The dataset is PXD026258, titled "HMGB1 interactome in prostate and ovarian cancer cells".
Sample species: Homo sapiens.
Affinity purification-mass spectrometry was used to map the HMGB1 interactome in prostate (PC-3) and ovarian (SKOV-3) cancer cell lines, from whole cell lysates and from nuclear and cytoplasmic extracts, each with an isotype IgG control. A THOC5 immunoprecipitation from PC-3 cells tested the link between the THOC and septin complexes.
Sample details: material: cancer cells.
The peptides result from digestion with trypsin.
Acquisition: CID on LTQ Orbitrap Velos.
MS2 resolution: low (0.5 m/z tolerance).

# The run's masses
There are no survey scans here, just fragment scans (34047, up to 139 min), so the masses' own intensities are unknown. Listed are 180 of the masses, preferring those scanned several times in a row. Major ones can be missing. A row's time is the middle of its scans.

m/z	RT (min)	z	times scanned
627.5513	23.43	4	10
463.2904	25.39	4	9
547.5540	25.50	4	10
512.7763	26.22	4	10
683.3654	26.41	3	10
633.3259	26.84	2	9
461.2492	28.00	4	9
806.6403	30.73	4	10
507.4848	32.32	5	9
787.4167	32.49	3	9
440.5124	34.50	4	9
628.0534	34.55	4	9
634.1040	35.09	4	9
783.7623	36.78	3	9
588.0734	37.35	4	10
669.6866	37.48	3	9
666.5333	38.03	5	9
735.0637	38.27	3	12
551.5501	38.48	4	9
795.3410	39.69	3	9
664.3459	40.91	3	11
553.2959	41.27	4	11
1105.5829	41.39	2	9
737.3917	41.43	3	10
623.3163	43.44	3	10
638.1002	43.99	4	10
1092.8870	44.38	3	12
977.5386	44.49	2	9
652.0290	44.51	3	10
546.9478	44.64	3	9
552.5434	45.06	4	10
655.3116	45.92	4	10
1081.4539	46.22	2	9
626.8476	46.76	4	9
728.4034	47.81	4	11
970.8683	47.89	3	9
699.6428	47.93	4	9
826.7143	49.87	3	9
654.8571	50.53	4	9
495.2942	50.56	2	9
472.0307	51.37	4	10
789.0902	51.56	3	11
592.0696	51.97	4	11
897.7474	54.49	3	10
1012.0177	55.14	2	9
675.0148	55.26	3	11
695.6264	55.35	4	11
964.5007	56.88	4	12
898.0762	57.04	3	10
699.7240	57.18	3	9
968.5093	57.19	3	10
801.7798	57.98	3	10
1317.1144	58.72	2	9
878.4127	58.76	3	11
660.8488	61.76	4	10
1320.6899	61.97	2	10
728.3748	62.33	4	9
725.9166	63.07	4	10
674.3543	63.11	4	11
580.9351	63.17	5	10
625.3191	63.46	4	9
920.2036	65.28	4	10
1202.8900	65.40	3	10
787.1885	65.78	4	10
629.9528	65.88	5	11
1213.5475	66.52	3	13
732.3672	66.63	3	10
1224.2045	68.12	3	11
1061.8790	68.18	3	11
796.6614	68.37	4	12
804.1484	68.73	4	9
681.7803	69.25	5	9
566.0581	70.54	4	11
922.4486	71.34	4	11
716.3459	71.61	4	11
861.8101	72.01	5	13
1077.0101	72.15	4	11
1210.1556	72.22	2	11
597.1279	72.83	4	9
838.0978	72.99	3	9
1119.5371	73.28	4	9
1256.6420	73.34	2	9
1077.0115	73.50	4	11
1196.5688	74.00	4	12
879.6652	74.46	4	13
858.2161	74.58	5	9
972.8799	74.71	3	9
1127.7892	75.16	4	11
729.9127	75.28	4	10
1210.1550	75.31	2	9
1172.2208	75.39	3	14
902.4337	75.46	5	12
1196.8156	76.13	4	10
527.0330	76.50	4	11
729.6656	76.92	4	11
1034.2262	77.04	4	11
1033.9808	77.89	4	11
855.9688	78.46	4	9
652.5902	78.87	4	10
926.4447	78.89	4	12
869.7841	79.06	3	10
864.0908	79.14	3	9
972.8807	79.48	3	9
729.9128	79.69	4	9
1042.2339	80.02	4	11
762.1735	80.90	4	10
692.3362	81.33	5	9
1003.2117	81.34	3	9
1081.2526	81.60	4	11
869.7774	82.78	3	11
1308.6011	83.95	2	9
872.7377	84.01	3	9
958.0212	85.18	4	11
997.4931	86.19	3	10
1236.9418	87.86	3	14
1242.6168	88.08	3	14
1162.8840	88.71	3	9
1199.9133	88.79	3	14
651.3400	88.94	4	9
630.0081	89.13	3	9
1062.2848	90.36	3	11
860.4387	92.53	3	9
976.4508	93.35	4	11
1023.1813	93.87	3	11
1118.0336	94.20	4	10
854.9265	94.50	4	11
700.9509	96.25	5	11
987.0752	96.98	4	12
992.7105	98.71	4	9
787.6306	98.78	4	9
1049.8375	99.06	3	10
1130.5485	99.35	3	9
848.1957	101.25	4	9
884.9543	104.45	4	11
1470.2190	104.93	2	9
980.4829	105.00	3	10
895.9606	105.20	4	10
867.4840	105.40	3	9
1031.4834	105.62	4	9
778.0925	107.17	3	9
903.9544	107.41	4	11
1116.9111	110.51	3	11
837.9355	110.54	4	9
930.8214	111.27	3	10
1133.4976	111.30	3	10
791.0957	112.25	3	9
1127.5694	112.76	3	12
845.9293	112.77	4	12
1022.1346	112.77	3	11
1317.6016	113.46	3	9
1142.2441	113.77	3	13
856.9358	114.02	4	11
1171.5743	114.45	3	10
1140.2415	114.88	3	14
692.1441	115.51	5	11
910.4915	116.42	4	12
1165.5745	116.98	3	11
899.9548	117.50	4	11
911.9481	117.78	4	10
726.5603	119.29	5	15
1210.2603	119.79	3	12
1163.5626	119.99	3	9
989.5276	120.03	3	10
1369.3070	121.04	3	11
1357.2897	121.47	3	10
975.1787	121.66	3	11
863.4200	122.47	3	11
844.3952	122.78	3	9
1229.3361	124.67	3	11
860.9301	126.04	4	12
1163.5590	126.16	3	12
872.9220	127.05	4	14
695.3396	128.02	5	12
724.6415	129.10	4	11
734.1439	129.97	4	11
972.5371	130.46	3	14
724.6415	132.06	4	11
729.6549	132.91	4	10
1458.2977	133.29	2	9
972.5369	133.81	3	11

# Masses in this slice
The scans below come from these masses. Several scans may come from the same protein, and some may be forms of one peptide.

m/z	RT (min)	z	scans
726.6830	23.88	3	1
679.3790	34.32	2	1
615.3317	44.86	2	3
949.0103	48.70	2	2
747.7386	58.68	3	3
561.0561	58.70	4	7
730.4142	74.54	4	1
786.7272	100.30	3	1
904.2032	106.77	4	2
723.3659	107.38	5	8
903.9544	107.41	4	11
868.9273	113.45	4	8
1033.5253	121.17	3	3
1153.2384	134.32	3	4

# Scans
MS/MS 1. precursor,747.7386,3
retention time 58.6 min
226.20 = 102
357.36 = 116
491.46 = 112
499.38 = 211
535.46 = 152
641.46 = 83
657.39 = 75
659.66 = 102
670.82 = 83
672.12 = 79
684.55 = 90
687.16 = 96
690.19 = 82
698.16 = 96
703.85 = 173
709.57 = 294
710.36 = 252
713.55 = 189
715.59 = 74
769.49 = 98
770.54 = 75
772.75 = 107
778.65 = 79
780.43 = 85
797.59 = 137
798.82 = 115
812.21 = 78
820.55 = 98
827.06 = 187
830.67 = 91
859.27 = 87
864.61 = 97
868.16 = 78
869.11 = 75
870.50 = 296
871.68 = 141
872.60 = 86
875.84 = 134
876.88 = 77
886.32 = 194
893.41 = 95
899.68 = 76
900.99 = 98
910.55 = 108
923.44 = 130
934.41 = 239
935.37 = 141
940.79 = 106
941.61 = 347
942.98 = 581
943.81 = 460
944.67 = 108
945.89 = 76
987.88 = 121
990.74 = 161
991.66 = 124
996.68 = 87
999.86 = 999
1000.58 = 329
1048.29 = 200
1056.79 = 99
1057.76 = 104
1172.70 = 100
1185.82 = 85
Rank 1: DKLNNLVLFDKATYDKLCK, probability 90%
From: Small ribosomal subunit protein eS25 (RPS25, P62851)
Fragment ions:
b2-H2O 226.20
b3 357.36
y4 491.46
y9²⁺ 535.46
y11-H2O²⁺ 657.39
y6 769.49
y13²⁺ 772.75
b7 797.59
y7 870.50
y7+i 871.68
y15²⁺ 886.32
b8 910.55
y8 941.61
y16²⁺ 942.98
b17-H2O²⁺ 987.88
b17²⁺ 996.68
y17²⁺ 999.86
b18²⁺ 1048.29
b9 1057.76
b10 1172.70

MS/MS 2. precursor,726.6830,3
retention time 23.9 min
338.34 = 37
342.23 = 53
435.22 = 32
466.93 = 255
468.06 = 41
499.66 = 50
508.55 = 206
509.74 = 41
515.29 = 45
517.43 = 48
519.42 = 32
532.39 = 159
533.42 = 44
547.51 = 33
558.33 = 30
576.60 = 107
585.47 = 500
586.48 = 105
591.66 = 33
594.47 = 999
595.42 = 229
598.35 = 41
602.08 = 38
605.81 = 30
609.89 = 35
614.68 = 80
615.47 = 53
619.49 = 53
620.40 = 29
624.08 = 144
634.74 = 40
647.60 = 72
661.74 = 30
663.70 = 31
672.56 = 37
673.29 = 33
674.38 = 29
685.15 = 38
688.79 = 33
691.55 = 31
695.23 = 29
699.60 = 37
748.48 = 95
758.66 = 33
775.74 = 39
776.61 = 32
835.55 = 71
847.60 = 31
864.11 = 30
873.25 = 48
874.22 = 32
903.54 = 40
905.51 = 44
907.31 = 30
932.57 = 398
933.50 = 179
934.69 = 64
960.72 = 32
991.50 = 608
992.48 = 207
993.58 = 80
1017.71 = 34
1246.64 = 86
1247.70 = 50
Rank 1: GSDSSSEKGGVPGTPSTQSLGSR, probability 99%
From: Protein Aster-A (GRAMD1A, Q96CP6)
Fragment ions:
y9²⁺ 466.93
y5 519.42
y18-H2O³⁺ 576.60
y12-H2O²⁺ 585.47
y12²⁺ 594.47
b14²⁺ 624.08
y7 748.48
y18²⁺ 873.25
y9 932.57
y9+i 933.50
b11 991.50
b11+i 992.48
y21²⁺ 1017.71
b14 1246.64
b14+i 1247.70

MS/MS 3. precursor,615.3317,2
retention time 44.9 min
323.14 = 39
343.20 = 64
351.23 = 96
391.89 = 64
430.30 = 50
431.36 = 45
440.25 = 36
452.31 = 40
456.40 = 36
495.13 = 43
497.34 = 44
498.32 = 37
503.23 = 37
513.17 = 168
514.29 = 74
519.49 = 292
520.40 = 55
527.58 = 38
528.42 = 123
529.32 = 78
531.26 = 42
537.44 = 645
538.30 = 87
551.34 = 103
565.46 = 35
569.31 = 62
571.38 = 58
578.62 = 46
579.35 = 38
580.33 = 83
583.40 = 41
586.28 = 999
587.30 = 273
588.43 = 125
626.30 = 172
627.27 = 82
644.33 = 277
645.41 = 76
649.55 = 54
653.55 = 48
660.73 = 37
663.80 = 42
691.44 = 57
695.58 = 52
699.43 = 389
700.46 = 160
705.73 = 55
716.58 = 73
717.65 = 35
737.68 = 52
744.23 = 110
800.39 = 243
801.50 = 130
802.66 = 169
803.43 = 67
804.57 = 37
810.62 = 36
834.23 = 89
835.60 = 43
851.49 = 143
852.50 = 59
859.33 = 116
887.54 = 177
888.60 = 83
Rank 1: GVWSTLPVNEK, probability 99%
From: YTH domain-containing protein 1 (YTHDC1, Q96MU7)
Fragment ions:
b3 343.20
b4 430.30
a5 503.23
b5-H2O 513.17
b5-H2O+i 514.29
b5 531.26
y9²⁺ 537.44
y5-NH3 569.31
y5 586.28
y5+i 587.30
b6-H2O 626.30
b6-H2O+i 627.27
b6 644.33
b6+i 645.41
y6 699.43
y6+i 700.46
y7 800.39
y7+i 801.50
y8 887.54
y8+i 888.60

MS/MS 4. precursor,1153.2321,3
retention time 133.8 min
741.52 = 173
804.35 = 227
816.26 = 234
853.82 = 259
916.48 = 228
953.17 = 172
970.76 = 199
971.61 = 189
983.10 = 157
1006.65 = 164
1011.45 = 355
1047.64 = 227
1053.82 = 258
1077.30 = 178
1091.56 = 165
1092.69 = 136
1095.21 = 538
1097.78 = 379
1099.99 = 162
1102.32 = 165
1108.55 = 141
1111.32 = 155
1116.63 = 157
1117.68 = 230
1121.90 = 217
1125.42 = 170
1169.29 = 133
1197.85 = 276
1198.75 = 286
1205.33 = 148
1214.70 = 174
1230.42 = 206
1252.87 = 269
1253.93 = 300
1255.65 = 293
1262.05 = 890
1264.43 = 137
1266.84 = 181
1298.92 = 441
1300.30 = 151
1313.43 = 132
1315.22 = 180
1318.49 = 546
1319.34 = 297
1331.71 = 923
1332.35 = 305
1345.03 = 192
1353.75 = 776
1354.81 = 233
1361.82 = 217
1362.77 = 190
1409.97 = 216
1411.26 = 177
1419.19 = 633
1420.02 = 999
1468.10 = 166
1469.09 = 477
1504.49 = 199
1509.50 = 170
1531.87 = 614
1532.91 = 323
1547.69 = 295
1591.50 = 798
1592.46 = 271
Rank 1: FQSSAVMALQEASEAYLVGLFEDTNLCAIHAK as its M+1 isotope, probability 30%; FQSSAVMALQ[+0.9840]EASEAYLVGLFEDTNLCAIHAK, probability 30%; FQ[+0.9840]SSAVMALQEASEAYLVGLFEDTNLCAIHAK, probability 20%; FQSSAVMALQEASEAYLVGLFEDTN[+0.9840]LCAIHAK, probability 5%
From: Histone H3.2 (H3C15, Q71DI3)
Fragment ions for the first candidate:
b8-H2O 804.35
b19-H2O²⁺ 983.10
y20²⁺ 1097.78
y22²⁺ 1197.85
y11 1214.70
y23²⁺ 1262.05
y24²⁺ 1318.49
y25²⁺ 1353.75
y12 1361.82
y12+i 1362.77
y26²⁺ 1419.19
y27²⁺ 1469.09
y28²⁺ 1504.49
y14 1531.87
y14+i 1532.91
y29²⁺ 1547.69
y30²⁺ 1591.50

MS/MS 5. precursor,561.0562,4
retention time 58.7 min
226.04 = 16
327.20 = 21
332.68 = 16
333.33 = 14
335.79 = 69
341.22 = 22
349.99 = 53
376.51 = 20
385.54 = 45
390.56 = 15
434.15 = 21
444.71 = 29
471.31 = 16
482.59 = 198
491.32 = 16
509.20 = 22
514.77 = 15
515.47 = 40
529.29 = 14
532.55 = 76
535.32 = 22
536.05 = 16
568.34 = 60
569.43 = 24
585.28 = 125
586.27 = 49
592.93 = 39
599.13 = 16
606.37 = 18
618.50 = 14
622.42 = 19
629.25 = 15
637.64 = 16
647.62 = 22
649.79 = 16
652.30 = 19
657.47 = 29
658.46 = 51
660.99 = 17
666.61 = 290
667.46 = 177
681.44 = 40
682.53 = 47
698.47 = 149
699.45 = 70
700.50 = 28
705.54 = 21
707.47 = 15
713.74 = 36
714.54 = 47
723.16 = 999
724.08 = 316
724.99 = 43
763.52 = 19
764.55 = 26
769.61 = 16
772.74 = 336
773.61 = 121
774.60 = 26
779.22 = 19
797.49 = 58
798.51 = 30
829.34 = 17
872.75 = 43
Same neutral mass as scan 1, at another charge and at about the same time. Shared peaks include that scan's b7, y9²⁺ and y13²⁺.
Rank 1: DKLNNLVLFDKATYDKLCK, probability 90%
From: Small ribosomal subunit protein eS25 (RPS25, P62851)
Fragment ions:
y12³⁺ 482.59
y9²⁺ 535.32
b5-NH3 568.34
b5-NH3+i 569.43
b5 585.28
b5+i 586.27
y10²⁺ 592.93
y11²⁺ 666.61
b6-NH3 681.44
b6 698.47
b6+i 699.45
y12²⁺ 723.16
y13²⁺ 772.74
b7 797.49
b7+i 798.51

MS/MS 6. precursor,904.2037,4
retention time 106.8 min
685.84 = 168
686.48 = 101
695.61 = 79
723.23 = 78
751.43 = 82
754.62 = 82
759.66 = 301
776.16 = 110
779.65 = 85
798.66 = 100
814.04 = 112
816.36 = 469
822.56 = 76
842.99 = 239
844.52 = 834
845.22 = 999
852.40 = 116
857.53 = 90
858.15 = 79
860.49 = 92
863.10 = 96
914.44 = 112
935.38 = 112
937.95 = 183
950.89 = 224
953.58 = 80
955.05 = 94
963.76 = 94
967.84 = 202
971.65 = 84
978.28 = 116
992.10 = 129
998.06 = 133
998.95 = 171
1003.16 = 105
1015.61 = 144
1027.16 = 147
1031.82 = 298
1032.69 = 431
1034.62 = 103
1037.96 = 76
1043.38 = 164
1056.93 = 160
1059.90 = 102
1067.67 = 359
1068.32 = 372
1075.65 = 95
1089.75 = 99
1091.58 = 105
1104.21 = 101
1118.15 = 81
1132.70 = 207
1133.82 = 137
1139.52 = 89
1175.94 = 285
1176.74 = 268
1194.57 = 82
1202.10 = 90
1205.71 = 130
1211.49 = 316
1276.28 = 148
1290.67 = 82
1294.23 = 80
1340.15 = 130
Rank 1: FQSSAVMALQEASEAYLVGLFEDTN[+0.9840]LCAIHAKR, probability 55%; FQSSAVMALQEASEAYLVGLFEDTNLCAIHAKR as its M+1 isotope, probability 15%
From: Histone H3.2 (H3C15, Q71DI3), if the peptide is right
Fragment ions for the first candidate:
y6 695.61
a7 723.23
b7 751.43
y14²⁺ 816.36
b8 822.56
y15²⁺ or y23-H2O³⁺ 845.22
b16²⁺ 857.53
b9 935.38
b18²⁺ 963.76
b19²⁺ 992.10
y18²⁺ 1032.69
y19²⁺ 1068.32
y20²⁺ 1132.70
y22²⁺ 1211.49
y23²⁺ 1276.28
y24²⁺ 1340.15

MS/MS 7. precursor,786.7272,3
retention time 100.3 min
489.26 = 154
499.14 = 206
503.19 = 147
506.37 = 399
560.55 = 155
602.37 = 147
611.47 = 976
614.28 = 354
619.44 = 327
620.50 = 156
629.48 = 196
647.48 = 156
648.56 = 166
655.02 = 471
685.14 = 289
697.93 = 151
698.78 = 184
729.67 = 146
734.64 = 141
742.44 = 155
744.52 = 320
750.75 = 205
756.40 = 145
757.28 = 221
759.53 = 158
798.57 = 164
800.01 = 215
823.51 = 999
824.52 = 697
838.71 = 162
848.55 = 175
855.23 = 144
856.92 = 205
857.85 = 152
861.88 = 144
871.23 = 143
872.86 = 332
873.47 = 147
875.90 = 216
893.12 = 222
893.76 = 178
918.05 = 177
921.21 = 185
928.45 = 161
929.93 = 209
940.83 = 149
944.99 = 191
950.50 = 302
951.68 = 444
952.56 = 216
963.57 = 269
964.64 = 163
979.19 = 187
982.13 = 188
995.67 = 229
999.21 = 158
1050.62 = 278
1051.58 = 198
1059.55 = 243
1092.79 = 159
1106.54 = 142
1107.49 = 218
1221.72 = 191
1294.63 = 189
Rank 1: LQQMLFSDSPFLQGFLQQCK, probability 90%
From: Protein Aster-A (GRAMD1A, Q96CP6)
Fragment ions:
y4 506.37
y5-NH3 602.37
y5 619.44
y5+i 620.50
y11²⁺ 655.02
y12²⁺ 698.78
b6-NH3 744.52
b13-H2O²⁺ 759.53
y7 823.51
b7 848.55
y15²⁺ 872.86
y8 951.68
y8+i 952.56
b8 963.57
b8+i 964.64
b17-H2O²⁺ 982.13
b9 1050.62
b9+i 1051.58
b11 1294.63

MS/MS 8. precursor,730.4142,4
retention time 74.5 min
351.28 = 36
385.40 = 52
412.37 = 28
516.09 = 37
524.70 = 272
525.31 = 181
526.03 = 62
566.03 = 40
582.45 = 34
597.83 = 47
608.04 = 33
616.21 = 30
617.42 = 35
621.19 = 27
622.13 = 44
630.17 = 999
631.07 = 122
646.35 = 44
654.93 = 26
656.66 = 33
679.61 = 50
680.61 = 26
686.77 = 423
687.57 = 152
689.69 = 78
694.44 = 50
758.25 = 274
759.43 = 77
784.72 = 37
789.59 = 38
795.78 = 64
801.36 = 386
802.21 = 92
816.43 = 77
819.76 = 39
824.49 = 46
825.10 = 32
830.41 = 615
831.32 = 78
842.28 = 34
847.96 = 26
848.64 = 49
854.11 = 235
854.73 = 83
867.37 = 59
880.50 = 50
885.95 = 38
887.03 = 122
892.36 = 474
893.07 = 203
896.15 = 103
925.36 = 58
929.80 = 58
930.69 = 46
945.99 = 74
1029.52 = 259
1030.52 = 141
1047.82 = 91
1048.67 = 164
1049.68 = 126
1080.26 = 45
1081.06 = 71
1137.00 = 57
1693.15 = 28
Rank 1: SKFGANAILGVSLAVCKAGAVEKGVPLYR, probability 90%
From: Alpha-enolase (ENO1, P06733)
Fragment ions:
y15-H2O³⁺ 524.70
b13²⁺ or y12²⁺ 630.17
y13²⁺ 694.44
b24³⁺ or b16-NH3²⁺ 758.25
b8 789.59
y15²⁺ 795.78
b17²⁺ 830.41

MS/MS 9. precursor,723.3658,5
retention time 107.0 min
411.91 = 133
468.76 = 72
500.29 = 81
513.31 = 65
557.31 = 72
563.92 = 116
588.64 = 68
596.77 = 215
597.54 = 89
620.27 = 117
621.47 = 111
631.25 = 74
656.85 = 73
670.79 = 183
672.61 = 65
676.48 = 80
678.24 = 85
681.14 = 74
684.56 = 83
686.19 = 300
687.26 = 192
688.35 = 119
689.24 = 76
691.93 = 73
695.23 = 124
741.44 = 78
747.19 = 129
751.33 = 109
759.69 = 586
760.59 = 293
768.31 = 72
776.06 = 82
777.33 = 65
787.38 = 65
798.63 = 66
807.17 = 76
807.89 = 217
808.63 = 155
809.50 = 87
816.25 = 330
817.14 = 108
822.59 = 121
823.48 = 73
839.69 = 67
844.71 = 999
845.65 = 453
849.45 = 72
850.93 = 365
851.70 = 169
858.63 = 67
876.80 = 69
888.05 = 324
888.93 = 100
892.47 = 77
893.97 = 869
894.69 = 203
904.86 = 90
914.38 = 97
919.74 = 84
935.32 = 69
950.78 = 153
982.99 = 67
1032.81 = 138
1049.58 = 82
Rank 1: FQSSAVMALQEASEAYLVGLFEDTNLCAIHAKR, probability 90%
From: Histone H3.2 (H3C15, Q71DI3)
Fragment ions:
y9²⁺ 513.31
y10²⁺ 563.92
b6 620.27
y12²⁺ 686.19
y6 695.23
b7 751.33
y13²⁺ 759.69
y22³⁺ 807.89
y14²⁺ 816.25
y23³⁺ 850.93
y16²⁺ 893.97
b17-H2O²⁺ 904.86
b17²⁺ 914.38
b9 935.32
y17²⁺ 950.78
b19-H2O²⁺ 982.99

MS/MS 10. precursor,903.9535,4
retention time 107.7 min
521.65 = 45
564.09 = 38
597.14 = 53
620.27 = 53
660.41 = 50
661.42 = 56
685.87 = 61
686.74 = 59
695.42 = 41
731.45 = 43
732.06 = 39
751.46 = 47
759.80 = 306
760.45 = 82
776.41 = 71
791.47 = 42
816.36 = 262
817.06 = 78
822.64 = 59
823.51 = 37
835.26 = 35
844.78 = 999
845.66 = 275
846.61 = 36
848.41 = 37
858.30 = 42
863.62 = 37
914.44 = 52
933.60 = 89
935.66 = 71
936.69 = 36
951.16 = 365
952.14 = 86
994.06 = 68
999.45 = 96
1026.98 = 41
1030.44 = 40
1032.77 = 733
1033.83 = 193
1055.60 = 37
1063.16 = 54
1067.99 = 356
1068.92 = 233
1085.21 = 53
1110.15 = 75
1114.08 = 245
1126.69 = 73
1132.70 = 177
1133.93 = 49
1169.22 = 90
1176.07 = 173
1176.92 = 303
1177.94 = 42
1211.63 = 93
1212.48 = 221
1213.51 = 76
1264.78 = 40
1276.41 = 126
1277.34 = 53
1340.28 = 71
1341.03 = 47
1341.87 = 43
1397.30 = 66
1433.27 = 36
Same neutral mass as scan 9, in a different charge state. The peaks in common include scan 9's b6, b7, b9, y6, y13²⁺ and y14²⁺.
Rank 1: FQSSAVMALQEASEAYLVGLFEDTNLCAIHAKR, probability 90%
From: Histone H3.2 (H3C15, Q71DI3)
Fragment ions:
b6 620.27
y6 695.42
b7 751.46
y13²⁺ 759.80
y14²⁺ 816.36
y15²⁺ or y23-H2O³⁺ 844.78
b9 935.66
b9+i 936.69
y19²⁺ 1067.99
y10 1126.69
y21²⁺ 1176.07

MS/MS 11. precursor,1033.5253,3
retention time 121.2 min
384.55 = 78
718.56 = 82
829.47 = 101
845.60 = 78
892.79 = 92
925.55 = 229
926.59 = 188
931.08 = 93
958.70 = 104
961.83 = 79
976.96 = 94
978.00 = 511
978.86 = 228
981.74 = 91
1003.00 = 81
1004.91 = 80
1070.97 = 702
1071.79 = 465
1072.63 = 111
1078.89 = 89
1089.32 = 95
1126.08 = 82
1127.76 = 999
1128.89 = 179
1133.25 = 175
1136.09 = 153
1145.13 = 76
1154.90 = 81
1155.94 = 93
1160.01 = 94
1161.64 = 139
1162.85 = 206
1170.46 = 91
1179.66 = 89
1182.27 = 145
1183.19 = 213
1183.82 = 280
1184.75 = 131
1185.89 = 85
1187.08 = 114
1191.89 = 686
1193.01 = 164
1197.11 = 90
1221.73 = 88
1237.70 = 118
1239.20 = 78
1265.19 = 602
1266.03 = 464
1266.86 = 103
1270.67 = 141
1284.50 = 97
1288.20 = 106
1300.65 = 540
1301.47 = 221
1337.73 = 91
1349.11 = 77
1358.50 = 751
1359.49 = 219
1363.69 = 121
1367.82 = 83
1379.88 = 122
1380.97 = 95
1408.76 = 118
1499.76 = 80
Rank 1: LGNVDAFQLADGLQ[Deamidated]YIFAHVGQLTGMYR, probability 60%; LGNVDAFQLADGLQYIFAHVGQ[Deamidated]LTGMYR, probability 20%
From: Pre-mRNA-processing-splicing factor 8 (PRPF8, Q6P2Q9), if the peptide is right
Fragment ions for the first candidate:
b8 845.60
y15²⁺ 892.79
y8 925.55
y26³⁺ 976.96
y17²⁺ 978.00
y19²⁺ 1070.97
y20²⁺ 1127.76
y10 1161.64
y21²⁺ 1191.89
y22²⁺ 1265.19
y23²⁺ 1300.65
y24-H2O²⁺ 1349.11
y24²⁺ 1358.50
y12 1379.88
y12+i 1380.97

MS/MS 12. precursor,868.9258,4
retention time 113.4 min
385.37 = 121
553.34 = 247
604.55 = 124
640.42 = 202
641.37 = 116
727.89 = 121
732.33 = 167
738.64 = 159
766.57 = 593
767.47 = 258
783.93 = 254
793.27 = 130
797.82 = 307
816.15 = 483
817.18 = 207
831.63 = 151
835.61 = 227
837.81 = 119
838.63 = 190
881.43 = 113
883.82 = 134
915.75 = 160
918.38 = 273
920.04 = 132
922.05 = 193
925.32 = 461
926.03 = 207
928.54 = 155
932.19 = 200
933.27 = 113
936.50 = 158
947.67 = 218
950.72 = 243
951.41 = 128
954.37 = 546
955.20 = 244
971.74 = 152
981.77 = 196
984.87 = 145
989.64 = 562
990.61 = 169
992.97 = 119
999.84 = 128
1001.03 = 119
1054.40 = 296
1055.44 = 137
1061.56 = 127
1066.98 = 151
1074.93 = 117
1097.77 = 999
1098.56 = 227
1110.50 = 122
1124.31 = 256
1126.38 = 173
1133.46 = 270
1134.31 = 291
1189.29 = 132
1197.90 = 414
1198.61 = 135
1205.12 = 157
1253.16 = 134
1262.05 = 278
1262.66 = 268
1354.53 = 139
Rank 1: FQSSAVM[+15.9949]ALQEASEAYLVGLFEDTNLCAIHAK, probability 90%
From: Histone H3.2 (H3C15, Q71DI3)
Fragment ions:
y20³⁺ 732.33
y14²⁺ 766.57
y15²⁺ 816.15
b17²⁺ 922.05
b9 951.41
y17²⁺ 954.37
b18²⁺ 971.74
y18²⁺ 989.64
y19²⁺ 1054.40
b10-H2O 1061.56
y20²⁺ 1097.77
y21²⁺ 1133.46
y22²⁺ 1197.90
y23²⁺ 1262.05
b12-NH3 1262.66

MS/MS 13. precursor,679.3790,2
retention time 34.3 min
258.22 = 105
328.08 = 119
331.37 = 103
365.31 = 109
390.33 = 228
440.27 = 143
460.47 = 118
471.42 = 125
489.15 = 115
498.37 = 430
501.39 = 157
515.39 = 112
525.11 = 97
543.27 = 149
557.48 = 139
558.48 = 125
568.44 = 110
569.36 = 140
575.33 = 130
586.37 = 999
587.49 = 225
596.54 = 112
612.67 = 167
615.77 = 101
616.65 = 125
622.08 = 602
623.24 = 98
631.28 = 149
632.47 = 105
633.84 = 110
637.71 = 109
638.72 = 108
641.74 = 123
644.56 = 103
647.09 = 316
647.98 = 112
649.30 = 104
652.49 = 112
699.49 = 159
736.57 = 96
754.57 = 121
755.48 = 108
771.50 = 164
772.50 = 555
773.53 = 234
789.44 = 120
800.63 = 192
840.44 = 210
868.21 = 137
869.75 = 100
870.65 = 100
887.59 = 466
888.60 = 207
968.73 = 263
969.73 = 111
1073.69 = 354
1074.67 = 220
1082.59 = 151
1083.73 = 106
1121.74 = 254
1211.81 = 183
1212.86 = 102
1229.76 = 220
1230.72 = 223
Compared with scan 3, the neutral mass is about 128.09 Da heavier. The peaks in common include scan 3's y5, y6, y7 and y8. Moved by the same mass: that scan's b3 to 471.42 (b4 here), b6 to 772.50 (b7 here).
Rank 1: KGVWSTLPVNEK, probability 99%
From: YTH domain-containing protein 1 (YTHDC1, Q96MU7)
Fragment ions:
y2-H2O 258.22
y3 390.33
b4 471.42
y5-H2O 568.44
y5-NH3 569.36
y5 586.37
y5+i 587.49
y6 699.49
b7-H2O 754.57
b7 772.50
b7+i 773.53
y7 800.63
y8 887.59
y8+i 888.60
b9 968.73
b9+i 969.73
y9 1073.69
y9+i 1074.67
b11 1211.81
b11+i 1212.86
y11 1229.76

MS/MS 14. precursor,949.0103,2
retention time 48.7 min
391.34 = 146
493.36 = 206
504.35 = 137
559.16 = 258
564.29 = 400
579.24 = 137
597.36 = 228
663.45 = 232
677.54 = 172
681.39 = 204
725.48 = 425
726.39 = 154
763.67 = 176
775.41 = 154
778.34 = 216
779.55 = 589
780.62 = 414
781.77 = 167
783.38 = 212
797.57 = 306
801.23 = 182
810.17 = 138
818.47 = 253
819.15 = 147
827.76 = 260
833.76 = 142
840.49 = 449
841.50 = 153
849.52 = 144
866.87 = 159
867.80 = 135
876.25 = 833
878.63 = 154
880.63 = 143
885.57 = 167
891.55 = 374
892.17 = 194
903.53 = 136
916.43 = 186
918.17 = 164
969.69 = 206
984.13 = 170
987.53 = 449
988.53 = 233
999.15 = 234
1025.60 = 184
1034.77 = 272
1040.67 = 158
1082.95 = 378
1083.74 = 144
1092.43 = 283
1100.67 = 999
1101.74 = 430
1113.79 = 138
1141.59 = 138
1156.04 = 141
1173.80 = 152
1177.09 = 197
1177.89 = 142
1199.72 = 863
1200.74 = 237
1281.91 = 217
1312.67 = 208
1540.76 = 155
Relative to scan 1, this peptide measures about 344.19 Da lighter. Recurring here: scan 1's b7. Shifted by that mass, divided by the ion's charge: that scan's b18²⁺ to 876.25 (b15²⁺ here), y8 to 597.36 (y5 here), y17²⁺ to 827.76 (y14²⁺ here).
Rank 1: DKLNNLVLFDKATYDK, probability 99%
From: Small ribosomal subunit protein eS25 (RPS25, P62851)
Fragment ions:
y5 597.36
b6-NH3 681.39
y6 725.48
y6+i 726.39
b7-H2O 779.55
b7 797.57
b14²⁺ or y14-H2O²⁺ 818.47
y14²⁺ 827.76
y7 840.49
y7+i 841.50
b15²⁺ 876.25
y15²⁺ 891.55
y8 987.53
y8+i 988.53
b9-NH3 1040.67
y9 1100.67
y9+i 1101.74
y10 1199.72
y10+i 1200.74
y11 1312.67
y13 1540.76

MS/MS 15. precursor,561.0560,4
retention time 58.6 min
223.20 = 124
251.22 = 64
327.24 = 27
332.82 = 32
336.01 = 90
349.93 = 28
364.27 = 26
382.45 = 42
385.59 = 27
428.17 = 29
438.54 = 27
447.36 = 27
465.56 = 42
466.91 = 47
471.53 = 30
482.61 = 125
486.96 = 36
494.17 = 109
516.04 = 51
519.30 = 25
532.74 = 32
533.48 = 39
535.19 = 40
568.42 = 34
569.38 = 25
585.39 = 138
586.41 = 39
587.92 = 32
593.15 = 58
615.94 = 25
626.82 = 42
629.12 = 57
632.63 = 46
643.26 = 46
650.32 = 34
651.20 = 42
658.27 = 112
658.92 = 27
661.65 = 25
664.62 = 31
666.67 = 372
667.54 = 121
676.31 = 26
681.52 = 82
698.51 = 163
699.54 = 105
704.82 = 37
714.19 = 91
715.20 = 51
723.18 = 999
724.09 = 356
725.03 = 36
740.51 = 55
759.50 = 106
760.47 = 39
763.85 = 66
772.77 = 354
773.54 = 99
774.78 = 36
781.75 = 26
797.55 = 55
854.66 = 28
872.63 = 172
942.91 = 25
Same precursor as scan 5 and at about the same time. Recurring here: that scan's b5, b6, b7, y11²⁺, y12²⁺, y12³⁺ and y13²⁺.
Rank 1: DKLNNLVLFDKATYDKLCK, probability 90%
From: Small ribosomal subunit protein eS25 (RPS25, P62851)
Fragment ions:
y12³⁺ 482.61
b5 585.39
b5+i 586.41
y11²⁺ 666.67
b6-NH3 681.52
b6 698.51
y12-H2O²⁺ 714.19
y12²⁺ 723.18
y13²⁺ 772.77
b7 797.55

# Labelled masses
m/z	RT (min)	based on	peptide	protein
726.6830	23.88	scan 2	GSDSSSEKGGVPGTPSTQSLGSR	GRAMD1A
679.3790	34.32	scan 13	KGVWSTLPVNEK	YTHDC1
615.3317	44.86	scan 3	GVWSTLPVNEK	YTHDC1
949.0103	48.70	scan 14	DKLNNLVLFDKATYDK	RPS25
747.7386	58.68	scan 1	DKLNNLVLFDKATYDKLCK	RPS25
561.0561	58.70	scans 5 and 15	DKLNNLVLFDKATYDKLCK	RPS25
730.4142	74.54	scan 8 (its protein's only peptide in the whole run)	SKFGANAILGVSLAVCKAGAVEKGVPLYR	ENO1 (rests on one peptide)
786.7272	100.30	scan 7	LQQMLFSDSPFLQGFLQQCK	GRAMD1A
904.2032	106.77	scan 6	FQSSAVMALQEASEAYLVGLFEDTN[+0.9840]LCAIHAKR (uncertain)	H3C15, if the peptide is right
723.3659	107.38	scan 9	FQSSAVMALQEASEAYLVGLFEDTNLCAIHAKR	H3C15
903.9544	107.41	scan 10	FQSSAVMALQEASEAYLVGLFEDTNLCAIHAKR	H3C15
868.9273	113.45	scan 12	FQSSAVM[+15.9949]ALQEASEAYLVGLFEDTNLCAIHAK	H3C15
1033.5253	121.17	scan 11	LGNVDAFQLADGLQ[Deamidated]YIFAHVGQLTGMYR (uncertain)	PRPF8, if the peptide is right
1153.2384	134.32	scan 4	FQSSAVMALQEASEAYLVGLFEDTNLCAIHAK as its M+1 isotope (modification uncertain)	H3C15

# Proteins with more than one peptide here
- Scans 1, 5, 14 and 15: 2 peptides of Small ribosomal subunit protein eS25 (RPS25, P62851). These scans cover residues 42-60 of its 125 residues.
- Scans 2 and 7: 2 peptides of Protein Aster-A (GRAMD1A, Q96CP6). These scans cover residues 44-66 and 383-402 of its 724 residues.
- Scans 3 and 13: 2 peptides of YTH domain-containing protein 1 (YTHDC1, Q96MU7). These scans cover residues 374-385 of its 727 residues.
- Scans 4, 9, 10 and 12: 2 peptides of Histone H3.2 (H3C15, Q71DI3). These scans cover residues 85-117 of its 136 residues. Scan 6 may belong here too.